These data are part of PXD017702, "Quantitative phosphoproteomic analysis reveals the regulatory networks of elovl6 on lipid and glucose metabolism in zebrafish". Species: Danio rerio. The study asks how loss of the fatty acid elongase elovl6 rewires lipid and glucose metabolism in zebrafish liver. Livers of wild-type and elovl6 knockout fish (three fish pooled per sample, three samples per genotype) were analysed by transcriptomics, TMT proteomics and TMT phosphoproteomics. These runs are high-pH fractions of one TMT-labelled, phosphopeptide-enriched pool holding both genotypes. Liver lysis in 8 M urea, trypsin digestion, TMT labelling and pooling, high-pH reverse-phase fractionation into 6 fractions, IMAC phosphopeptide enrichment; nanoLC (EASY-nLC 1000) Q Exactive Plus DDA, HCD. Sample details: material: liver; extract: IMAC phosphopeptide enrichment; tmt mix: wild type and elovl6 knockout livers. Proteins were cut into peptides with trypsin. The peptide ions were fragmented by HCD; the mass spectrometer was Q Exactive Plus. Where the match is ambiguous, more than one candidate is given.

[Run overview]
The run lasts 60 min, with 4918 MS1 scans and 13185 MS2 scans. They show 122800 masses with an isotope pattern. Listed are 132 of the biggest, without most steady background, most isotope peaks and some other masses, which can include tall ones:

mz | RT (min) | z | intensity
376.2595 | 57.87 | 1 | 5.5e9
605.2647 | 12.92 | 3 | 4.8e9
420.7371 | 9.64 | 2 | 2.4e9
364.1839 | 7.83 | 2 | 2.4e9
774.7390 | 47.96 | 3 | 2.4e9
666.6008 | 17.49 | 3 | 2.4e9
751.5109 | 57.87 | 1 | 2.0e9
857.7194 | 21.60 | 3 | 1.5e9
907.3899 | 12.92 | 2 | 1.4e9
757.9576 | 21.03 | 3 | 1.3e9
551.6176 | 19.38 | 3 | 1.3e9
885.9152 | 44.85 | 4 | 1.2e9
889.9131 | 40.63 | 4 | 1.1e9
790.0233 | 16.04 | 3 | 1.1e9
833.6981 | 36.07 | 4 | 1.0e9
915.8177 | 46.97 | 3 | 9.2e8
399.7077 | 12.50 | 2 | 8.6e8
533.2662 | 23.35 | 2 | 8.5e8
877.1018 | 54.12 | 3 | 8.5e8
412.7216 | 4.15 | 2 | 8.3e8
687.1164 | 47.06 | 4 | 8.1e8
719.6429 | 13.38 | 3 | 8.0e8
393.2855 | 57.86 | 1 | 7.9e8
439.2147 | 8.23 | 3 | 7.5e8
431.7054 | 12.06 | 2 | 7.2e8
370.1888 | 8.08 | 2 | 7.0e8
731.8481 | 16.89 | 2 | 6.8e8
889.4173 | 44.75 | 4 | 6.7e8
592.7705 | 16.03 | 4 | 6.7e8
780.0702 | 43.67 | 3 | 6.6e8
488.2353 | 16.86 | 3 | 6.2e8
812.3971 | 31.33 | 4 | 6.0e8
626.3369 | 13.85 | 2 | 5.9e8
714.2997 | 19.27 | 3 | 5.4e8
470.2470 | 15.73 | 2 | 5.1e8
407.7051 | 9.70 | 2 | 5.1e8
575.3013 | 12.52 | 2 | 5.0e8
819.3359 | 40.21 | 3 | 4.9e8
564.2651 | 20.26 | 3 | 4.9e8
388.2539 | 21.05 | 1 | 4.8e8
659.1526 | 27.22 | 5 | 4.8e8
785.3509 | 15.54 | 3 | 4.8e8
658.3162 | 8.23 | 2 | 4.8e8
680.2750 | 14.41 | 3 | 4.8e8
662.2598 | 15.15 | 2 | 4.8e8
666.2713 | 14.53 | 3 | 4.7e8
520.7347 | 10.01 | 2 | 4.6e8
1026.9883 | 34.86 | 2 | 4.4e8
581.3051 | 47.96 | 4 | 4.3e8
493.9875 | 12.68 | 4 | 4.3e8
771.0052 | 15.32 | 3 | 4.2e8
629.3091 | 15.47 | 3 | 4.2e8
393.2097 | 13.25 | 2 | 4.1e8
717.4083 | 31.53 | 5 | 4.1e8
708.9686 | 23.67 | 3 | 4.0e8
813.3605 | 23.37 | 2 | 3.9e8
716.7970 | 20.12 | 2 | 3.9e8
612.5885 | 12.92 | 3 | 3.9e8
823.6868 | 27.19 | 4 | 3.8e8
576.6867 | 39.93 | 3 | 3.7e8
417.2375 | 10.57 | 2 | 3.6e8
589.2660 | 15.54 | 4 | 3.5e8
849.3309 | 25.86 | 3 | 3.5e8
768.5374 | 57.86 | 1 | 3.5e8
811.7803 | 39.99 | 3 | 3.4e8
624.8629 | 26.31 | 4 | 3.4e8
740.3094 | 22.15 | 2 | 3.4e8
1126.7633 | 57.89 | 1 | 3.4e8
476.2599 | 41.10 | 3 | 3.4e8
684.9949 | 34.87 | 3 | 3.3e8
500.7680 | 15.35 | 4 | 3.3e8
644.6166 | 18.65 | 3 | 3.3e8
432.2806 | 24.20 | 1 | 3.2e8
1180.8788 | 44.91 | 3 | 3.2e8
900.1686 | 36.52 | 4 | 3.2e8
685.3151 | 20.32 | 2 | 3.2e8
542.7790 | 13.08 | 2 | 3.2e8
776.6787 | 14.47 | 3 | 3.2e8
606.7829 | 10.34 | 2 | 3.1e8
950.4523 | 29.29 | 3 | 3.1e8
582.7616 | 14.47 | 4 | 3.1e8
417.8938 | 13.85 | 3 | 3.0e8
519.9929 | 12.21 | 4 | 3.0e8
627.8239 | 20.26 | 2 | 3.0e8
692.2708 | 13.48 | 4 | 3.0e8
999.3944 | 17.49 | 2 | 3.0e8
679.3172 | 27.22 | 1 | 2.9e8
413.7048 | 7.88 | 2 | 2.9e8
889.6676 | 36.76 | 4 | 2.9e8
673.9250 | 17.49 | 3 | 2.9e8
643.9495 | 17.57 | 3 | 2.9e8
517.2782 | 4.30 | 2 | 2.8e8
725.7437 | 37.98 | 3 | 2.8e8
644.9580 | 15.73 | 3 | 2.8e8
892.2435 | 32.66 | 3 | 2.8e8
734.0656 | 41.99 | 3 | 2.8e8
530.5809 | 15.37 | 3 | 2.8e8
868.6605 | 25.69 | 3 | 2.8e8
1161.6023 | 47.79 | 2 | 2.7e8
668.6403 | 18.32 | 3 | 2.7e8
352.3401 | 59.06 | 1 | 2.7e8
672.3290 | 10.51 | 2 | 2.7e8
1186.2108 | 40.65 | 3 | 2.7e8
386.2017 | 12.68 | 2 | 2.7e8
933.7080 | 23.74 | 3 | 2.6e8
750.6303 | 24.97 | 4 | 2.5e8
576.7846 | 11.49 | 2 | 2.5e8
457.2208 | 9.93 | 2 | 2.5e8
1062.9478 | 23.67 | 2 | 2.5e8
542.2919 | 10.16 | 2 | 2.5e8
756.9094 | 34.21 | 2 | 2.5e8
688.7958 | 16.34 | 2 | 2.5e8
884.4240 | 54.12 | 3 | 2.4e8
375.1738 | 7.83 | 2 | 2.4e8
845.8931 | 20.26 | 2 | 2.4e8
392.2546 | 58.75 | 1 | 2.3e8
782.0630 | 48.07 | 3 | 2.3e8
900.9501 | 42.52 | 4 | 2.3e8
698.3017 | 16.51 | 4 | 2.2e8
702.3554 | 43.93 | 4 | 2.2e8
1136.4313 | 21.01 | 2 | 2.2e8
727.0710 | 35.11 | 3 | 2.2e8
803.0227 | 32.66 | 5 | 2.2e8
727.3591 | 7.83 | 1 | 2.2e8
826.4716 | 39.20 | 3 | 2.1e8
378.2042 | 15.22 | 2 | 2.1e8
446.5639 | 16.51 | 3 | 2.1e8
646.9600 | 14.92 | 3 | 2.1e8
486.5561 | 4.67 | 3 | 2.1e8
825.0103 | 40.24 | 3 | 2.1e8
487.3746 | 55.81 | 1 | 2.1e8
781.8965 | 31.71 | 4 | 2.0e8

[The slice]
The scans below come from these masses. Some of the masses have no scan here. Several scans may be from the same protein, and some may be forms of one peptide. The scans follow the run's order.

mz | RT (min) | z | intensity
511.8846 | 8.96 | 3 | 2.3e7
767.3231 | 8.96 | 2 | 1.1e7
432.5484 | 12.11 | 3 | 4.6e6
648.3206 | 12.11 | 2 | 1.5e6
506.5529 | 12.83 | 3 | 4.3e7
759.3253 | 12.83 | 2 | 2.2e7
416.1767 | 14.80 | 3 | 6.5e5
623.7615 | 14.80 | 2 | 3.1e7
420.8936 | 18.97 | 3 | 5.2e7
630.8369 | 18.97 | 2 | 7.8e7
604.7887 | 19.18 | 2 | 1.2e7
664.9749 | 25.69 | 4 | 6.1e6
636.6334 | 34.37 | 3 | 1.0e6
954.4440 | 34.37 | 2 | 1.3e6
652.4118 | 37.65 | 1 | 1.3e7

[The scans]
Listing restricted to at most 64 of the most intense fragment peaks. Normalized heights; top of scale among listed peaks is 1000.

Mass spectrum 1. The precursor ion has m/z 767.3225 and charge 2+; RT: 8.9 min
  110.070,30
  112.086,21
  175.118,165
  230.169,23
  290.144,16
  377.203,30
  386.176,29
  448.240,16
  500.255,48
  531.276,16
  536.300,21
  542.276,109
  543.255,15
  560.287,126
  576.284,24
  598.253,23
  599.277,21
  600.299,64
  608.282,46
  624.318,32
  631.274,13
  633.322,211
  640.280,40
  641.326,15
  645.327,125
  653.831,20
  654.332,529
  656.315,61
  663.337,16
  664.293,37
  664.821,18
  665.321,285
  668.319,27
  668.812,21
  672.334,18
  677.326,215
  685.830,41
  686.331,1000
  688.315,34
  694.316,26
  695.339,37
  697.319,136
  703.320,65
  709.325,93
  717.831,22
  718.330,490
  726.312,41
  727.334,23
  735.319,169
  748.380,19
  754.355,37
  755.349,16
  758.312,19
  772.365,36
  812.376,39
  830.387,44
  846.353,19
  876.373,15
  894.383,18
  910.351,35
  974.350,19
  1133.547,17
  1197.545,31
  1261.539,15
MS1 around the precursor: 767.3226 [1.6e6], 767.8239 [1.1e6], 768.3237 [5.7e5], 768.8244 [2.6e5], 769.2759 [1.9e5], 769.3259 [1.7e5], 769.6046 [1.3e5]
ID: (+229.16)-M(+15.99)AM(+15.99)S(+79.97)PDGGRDR
Assignment confidence: 99%
From: Zinc finger CCCH domain-containing protein 18 (zc3h18, Q1LUE5)
Interpreted peaks:
718.330,parent-98^2
735.319,parent-64^2
175.118,y1
560.287,y5
542.276,y5-18
754.355,y7-18
664.293,b4-98
772.365,y7
910.351,b6-64
377.203,b1
386.176,DGGR internal
598.253,PDGGRD internal
230.169,whole tag
112.086,imm(R-17)
758.312,parent-18^2
974.350,b6
448.240,b2
290.144,y2
531.276,b3-64
543.255,y5-17
1261.539,b10-98
876.373,b6-98
631.274,b10-98^2

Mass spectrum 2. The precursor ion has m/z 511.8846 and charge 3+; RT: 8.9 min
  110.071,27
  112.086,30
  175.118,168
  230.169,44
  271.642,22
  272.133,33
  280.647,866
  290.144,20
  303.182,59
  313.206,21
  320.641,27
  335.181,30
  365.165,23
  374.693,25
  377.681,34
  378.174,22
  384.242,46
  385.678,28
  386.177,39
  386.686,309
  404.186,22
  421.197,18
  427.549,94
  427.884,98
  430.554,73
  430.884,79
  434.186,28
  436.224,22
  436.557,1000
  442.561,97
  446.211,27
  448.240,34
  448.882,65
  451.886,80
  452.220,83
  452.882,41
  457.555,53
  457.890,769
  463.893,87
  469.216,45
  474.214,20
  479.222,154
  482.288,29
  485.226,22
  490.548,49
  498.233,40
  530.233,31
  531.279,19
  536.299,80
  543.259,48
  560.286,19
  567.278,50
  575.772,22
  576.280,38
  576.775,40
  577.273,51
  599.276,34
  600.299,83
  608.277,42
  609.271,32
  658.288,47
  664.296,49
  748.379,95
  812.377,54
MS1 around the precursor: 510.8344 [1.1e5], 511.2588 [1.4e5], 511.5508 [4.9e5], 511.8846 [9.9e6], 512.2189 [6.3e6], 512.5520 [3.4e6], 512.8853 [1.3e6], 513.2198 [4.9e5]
The same neutral mass as scan 1, at another charge and at about the same time. The peaks in common include scan 1's b2, y1, y2 and y5.
ID: (+229.16)-M(+15.99)AM(+15.99)S(+79.97)PDGGRDR
Assignment confidence: 99%
From: Zinc finger CCCH domain-containing protein 18 (zc3h18, Q1LUE5)
Interpreted peaks:
280.647,y5^2
386.686,y7^2
175.118,y1
479.222,parent-98^3
567.278,a3
490.548,parent-64^3
664.296,b4-98
543.259,y5-17
658.288,y6-17
384.242,b2-64
230.169,whole tag
386.177,DGGR internal
377.681,y7-18^2
448.240,b2
272.133,y2-18
530.233,y10-98^2
112.086,imm(R-17)
271.642,y5-18^2
378.174,y7-17^2
290.144,y2
531.279,b3-64
560.286,y5
421.197,y8-98^2

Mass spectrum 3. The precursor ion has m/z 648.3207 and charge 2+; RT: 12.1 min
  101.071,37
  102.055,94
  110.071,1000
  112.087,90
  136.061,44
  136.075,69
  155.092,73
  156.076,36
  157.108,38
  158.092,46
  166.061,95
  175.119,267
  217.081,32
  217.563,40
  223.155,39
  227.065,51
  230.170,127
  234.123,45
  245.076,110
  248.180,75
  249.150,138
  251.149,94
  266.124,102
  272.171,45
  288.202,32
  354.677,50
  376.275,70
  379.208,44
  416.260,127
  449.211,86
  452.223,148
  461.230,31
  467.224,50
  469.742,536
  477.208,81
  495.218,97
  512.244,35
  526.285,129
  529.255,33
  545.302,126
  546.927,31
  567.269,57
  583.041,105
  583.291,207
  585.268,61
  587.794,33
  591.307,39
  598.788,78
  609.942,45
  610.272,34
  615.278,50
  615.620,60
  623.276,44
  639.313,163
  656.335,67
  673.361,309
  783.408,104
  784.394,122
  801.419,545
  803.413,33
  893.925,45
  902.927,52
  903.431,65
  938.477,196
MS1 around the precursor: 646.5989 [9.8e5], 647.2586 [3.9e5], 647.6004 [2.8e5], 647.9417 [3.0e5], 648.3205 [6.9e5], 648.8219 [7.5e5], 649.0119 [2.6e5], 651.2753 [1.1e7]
ID: EDIHQQEGALR
Assignment confidence: 99%
From: Zinc finger CCCH domain-containing protein 18 (zc3h18, Q1LUE5)
Interpreted peaks:
110.071,imm(H)
801.419,y7
469.742,y8^2
673.361,y6
175.119,y1
938.477,y8
639.313,parent-18^2
526.285,y9^2
416.260,y4
545.302,y5
784.394,y7-17
245.076,b2
783.408,y7-18
266.124,HQ internal
495.218,b4
102.055,a1
251.149,IH internal
112.087,imm(R-17)
477.208,b4-18
656.335,y6-17
227.065,b2-18
467.224,a4
158.092,y1-17
623.276,b5
379.208,IHQ internal
223.155,IH-28 internal
157.108,y1-18
101.071,imm(Q)
288.202,y2
217.081,a2
461.230,y8-17^2

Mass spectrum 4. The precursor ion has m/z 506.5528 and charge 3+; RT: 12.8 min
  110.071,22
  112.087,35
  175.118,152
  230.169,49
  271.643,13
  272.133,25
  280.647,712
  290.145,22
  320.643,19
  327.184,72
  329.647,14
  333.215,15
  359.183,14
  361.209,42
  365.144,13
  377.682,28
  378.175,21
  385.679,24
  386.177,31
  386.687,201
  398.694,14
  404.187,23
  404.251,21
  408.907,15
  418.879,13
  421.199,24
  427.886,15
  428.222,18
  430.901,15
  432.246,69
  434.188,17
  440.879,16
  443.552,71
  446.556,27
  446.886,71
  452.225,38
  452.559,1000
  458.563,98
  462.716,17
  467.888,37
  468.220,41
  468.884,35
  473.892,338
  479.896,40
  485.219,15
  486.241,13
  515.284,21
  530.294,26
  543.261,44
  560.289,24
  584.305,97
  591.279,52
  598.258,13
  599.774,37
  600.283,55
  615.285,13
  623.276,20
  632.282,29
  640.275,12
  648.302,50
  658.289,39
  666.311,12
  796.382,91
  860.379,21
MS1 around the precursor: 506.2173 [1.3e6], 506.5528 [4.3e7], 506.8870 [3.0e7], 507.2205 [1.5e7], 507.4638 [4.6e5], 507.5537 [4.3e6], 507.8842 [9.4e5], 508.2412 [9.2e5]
Against scan 1, this peptide measures about 15.99 Da lighter. Recurring here: scan 1's y1, y2 and y5. Moved by the same mass: that scan's b1 to 361.209, b2 to 432.246.
ID: (+229.16)-MAM(+15.99)S(+79.97)PDGGRDR
Assignment confidence: 99%
From: Zinc finger CCCH domain-containing protein 18 (zc3h18, Q1LUE5)
Interpreted peaks:
280.647,y5^2
473.892,parent-98^3
386.687,y7^2
175.118,y1
432.246,b2
648.302,b4-98
230.169,whole tag
543.261,y5-17
361.209,b1
658.289,y6-17
112.087,imm(R-17)
386.177,DGGR internal
377.682,y7-18^2
272.133,y2-18
560.289,y5
421.199,y8-98^2
290.145,y2
515.284,b3-64
378.175,y7-17^2
860.379,b6-98
404.251,a2
623.276,b10-98^2
485.219,parent-64^3
333.215,a1
329.647,y6-17^2
598.258,PDGGRD internal
271.643,y5-18^2
486.241,y4-17

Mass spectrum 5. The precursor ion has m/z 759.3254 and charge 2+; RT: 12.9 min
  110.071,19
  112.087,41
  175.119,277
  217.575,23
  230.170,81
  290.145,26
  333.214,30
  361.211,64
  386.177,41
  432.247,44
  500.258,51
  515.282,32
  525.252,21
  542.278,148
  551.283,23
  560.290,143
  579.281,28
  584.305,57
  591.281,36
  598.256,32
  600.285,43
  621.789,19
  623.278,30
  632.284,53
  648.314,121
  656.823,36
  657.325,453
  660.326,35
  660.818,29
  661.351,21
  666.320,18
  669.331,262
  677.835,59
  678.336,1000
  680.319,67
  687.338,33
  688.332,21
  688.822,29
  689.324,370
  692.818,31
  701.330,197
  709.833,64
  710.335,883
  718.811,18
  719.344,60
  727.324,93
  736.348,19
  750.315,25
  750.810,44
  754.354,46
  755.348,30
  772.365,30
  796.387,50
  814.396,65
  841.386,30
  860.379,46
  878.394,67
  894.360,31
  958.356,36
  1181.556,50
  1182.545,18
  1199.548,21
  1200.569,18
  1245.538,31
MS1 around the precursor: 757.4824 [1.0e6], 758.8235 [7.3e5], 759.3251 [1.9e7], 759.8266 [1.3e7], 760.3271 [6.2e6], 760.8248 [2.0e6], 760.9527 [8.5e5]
Same neutral mass as scan 4, in a different charge state and at about the same time. The peaks in common include that scan's b1, b2, y1, y2 and y5.
ID: (+229.16)-MAM(+15.99)S(+79.97)PDGGRDR
Assignment confidence: 98%
From: Zinc finger CCCH domain-containing protein 18 (zc3h18, Q1LUE5)
Interpreted peaks:
710.335,parent-98^2
175.119,y1
542.278,y5-18
560.290,y5
727.324,parent-64^2
230.170,whole tag
361.211,b1
860.379,b6-98
754.354,y7-18
750.810,parent-17^2
432.247,b2
386.177,DGGR internal
112.087,imm(R-17)
958.356,b6
598.256,PDGGRD internal
515.282,b3-64
894.360,b6-64
772.365,y7
755.348,y7-17
841.386,y8-98
333.214,a1
623.278,b10-98^2
579.281,b3
290.145,y2
750.315,parent-18^2
551.283,a3

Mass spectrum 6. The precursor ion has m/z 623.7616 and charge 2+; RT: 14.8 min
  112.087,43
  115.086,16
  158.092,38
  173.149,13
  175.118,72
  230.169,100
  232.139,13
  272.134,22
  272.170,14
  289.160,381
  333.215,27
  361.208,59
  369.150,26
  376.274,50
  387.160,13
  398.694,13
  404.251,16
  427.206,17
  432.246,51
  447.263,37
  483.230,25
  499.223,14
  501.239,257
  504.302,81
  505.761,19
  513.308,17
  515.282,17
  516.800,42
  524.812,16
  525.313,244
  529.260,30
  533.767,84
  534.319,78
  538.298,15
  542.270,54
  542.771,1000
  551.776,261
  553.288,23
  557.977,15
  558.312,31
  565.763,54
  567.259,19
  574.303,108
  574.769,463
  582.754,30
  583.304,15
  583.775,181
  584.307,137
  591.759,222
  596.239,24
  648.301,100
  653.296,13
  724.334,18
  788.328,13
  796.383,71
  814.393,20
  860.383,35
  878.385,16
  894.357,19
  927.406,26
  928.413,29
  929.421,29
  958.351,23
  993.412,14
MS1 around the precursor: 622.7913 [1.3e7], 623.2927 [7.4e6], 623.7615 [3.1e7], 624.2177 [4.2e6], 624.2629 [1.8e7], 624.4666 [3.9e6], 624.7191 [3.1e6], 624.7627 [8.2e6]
Relative to scan 5, this peptide measures about 271.13 Da lighter. The peaks in common include that scan's b1, b2, b6 and y1. Moved by the same mass: scan 5's y5 to 289.160 (y3 here), y7 to 501.239 (y5 here).
ID: (+229.16)-MAM(+15.99)S(+79.97)PDGGR
Assignment confidence: 99%
From: Zinc finger CCCH domain-containing protein 18 (zc3h18, Q1LUE5)
Interpreted peaks:
574.769,parent-98^2
289.160,y3
501.239,y5
591.759,parent-64^2
648.301,b4-98
230.169,whole tag
175.118,y1
361.208,b1
432.246,b2
112.087,imm(R-17)
158.092,y1-17
860.383,b6-98
333.215,a1
483.230,y5-18
958.351,b6
272.134,y3-17
894.357,b6-64
515.282,b3-64
404.251,a2
788.328,y8-98
232.139,y2
387.160,y4-17

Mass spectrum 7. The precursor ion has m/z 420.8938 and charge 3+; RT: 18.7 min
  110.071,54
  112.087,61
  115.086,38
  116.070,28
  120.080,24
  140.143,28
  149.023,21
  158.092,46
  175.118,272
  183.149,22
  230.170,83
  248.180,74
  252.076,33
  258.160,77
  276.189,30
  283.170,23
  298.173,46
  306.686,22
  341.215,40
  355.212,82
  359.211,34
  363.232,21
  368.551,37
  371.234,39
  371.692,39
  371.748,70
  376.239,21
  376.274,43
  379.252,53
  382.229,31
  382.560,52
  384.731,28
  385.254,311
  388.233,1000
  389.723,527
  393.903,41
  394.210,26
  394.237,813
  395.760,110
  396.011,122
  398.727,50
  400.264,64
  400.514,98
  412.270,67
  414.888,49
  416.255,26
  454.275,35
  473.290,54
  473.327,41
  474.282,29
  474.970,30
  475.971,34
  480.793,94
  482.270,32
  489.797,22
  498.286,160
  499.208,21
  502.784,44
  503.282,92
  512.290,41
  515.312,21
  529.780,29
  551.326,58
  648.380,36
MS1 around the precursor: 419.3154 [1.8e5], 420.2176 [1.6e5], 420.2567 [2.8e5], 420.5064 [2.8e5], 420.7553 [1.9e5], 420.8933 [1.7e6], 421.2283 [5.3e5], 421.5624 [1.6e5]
ID: (+229.16)-ERPPS(+79.97)PLR
Assignment confidence: 99%
From: Zinc finger CCCH domain-containing protein 18 (zc3h18, Q1LUE5)
Interpreted peaks:
388.233,parent-98^3
389.723,b5-98^2
385.254,y3
175.118,y1
498.286,b2-17
230.170,whole tag
355.212,b4^2
258.160,b2^2
112.087,imm(R-17)
551.326,y5-98
414.888,parent-18^3
298.173,b3-17^2
158.092,y1-17
648.380,y6-98
454.275,y4-98
359.211,b1
306.686,b3^2
515.312,b2

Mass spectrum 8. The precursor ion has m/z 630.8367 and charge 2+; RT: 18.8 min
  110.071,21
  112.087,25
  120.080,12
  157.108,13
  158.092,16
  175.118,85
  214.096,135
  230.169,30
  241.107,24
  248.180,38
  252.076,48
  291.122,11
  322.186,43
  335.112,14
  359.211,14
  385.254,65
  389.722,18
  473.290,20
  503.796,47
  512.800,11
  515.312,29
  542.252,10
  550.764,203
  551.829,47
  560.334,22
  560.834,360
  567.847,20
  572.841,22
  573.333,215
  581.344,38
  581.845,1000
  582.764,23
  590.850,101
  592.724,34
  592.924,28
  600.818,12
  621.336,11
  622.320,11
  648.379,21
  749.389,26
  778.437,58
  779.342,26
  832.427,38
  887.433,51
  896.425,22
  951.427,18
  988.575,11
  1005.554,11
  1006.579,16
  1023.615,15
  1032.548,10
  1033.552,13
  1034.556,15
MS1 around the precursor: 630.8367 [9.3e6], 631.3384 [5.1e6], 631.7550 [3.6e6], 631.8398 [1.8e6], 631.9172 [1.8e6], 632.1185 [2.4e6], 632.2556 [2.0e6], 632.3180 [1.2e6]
Same neutral mass as scan 7, in a different charge state and at about the same time. Shared peaks include scan 7's b1, b2, y1 and y3.
ID: (+229.16)-ERPPS(+79.97)PLR
Assignment confidence: 95%
From: Zinc finger CCCH domain-containing protein 18 (zc3h18, Q1LUE5)
Interpreted peaks:
581.845,parent-98^2
175.118,y1
385.254,y3
778.437,b5-98
230.169,whole tag
515.312,b2
112.087,imm(R-17)
648.379,y6-98
389.722,b5-98^2
158.092,y1-17
359.211,b1
157.108,y1-18
622.320,parent-17^2
988.575,b7-98

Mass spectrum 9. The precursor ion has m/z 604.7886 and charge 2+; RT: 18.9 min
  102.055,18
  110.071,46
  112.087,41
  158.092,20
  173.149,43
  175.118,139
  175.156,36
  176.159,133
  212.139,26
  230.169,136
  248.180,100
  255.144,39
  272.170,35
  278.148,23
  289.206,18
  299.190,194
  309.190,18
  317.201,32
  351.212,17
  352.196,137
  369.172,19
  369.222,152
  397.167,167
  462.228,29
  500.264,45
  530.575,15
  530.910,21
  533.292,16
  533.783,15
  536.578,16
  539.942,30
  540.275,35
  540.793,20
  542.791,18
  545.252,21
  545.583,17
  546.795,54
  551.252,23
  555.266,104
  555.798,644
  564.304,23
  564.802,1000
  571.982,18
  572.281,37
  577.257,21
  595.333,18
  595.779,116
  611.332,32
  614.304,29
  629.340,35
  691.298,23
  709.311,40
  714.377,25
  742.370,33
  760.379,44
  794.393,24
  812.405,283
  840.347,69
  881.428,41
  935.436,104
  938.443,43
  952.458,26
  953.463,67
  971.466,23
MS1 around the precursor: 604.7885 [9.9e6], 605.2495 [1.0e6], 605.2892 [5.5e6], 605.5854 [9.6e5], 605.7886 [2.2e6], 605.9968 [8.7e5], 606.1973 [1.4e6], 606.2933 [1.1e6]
ID: (+229.16)-S(+79.97)PTNMPPR
Assignment confidence: 99%
From: Zinc finger CCCH domain-containing protein 18 (zc3h18, Q1LUE5)
Interpreted peaks:
555.798,parent-98^2
812.405,y7
397.167,b1
369.222,y3
175.118,y1
352.196,y3-17
230.169,whole tag
595.779,parent-18^2
840.347,b5
500.264,y4
112.087,imm(R-17)
709.311,b4
255.144,y2-17
272.170,y2
742.370,b5-98
611.332,b4-98
614.304,y5
794.393,y7-18
691.298,b4-18
577.257,b3-18
158.092,y1-17
369.172,a1
351.212,y3-18

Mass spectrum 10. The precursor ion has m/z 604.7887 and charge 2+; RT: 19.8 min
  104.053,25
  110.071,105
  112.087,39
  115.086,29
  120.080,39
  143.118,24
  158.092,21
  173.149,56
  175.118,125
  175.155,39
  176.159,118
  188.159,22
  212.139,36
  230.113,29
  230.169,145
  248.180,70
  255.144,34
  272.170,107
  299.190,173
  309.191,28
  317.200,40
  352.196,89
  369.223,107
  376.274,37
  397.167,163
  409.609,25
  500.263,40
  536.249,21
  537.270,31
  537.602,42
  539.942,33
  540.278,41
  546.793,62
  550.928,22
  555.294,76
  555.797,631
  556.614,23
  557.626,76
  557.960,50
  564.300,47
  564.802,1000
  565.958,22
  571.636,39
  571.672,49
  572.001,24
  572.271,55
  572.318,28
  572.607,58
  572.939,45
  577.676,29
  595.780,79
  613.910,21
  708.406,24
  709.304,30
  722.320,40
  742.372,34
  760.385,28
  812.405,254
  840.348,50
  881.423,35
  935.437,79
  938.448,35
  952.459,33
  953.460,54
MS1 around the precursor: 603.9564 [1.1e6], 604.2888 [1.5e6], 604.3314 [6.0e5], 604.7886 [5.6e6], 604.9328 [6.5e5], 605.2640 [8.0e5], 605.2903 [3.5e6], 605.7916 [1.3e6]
Same precursor as scan 9. Shared peaks include that scan's b1, b4, b5, y1, y2, y3, y4 and y7.
ID: (+229.16)-S(+79.97)PTNMPPR
Assignment confidence: 99%
From: Zinc finger CCCH domain-containing protein 18 (zc3h18, Q1LUE5)
Interpreted peaks:
555.797,parent-98^2
812.405,y7
397.167,b1
230.169,whole tag
175.118,y1
369.223,y3
272.170,y2
352.196,y3-17
595.780,parent-18^2
840.348,b5
500.263,y4
112.087,imm(R-17)
742.372,b5-98
255.144,y2-17
709.304,b4
104.053,imm(M)
158.092,y1-17

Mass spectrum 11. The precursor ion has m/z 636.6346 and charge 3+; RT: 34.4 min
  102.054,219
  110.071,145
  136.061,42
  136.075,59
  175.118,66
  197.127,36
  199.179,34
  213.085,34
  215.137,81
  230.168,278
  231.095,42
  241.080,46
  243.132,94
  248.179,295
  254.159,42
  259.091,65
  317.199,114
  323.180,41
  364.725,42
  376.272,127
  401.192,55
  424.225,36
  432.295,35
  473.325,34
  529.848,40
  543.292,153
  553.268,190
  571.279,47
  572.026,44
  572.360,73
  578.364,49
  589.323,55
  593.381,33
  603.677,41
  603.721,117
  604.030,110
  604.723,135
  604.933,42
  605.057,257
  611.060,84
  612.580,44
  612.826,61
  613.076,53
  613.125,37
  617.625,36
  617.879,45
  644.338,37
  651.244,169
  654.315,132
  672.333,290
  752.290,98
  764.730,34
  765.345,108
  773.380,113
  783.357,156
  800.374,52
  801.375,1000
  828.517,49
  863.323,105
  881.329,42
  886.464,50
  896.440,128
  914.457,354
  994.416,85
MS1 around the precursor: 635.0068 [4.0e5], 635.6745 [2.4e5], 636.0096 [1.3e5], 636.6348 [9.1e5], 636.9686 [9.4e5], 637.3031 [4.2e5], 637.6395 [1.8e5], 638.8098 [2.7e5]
ID: (+229.16)-SPEEEILETPRS(+79.97)PD
Assignment confidence: 98%
From: Zinc finger CCCH domain-containing protein 18 (zc3h18, Q1LUE5)
Interpreted peaks:
801.375,b5
914.457,b6
672.333,b4
230.168,whole tag
102.054,imm(E)
553.268,y5-98
651.244,y5
783.357,b5-18
543.292,b3
654.315,y6-98
896.440,b6-18
317.199,b1
773.380,a5
863.323,y7-18
752.290,y6
243.132,EI internal
994.416,y8
215.137,EI-28 internal
259.091,EE internal
886.464,a6
241.080,EE-18 internal
881.329,y7
254.159,PR internal
231.095,y2
644.338,a4
213.085,y2-18

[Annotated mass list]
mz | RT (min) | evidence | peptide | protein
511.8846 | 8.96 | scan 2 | (+229.16)-M(+15.99)AM(+15.99)S(+79.97)PDGGRDR | zc3h18
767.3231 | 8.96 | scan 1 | (+229.16)-M(+15.99)AM(+15.99)S(+79.97)PDGGRDR | zc3h18
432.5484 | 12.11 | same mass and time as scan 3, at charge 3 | EDIHQQEGALR | zc3h18
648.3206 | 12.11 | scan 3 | EDIHQQEGALR | zc3h18
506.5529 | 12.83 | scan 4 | (+229.16)-MAM(+15.99)S(+79.97)PDGGRDR | zc3h18
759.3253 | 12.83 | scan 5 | (+229.16)-MAM(+15.99)S(+79.97)PDGGRDR | zc3h18
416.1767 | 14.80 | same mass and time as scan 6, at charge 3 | (+229.16)-MAM(+15.99)S(+79.97)PDGGR | zc3h18
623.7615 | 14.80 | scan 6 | (+229.16)-MAM(+15.99)S(+79.97)PDGGR | zc3h18
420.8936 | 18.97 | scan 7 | (+229.16)-ERPPS(+79.97)PLR | zc3h18
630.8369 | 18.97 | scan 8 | (+229.16)-ERPPS(+79.97)PLR | zc3h18
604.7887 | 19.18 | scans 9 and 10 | (+229.16)-S(+79.97)PTNMPPR | zc3h18
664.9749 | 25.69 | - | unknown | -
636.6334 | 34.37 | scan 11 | (+229.16)-SPEEEILETPRS(+79.97)PD | zc3h18
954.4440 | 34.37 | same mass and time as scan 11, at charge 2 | (+229.16)-SPEEEILETPRS(+79.97)PD | zc3h18
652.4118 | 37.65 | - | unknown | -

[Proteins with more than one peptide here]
- Scans 1, 2, 3, 4, 5, 6, 7, 8, 9, 10 and 11: 6 peptides of Zinc finger CCCH domain-containing protein 18 (zc3h18, Q1LUE5). These scans cover residues 92-102, 113-126, 619-626, 1027-1034 and 1037-1047 of its 1148 residues.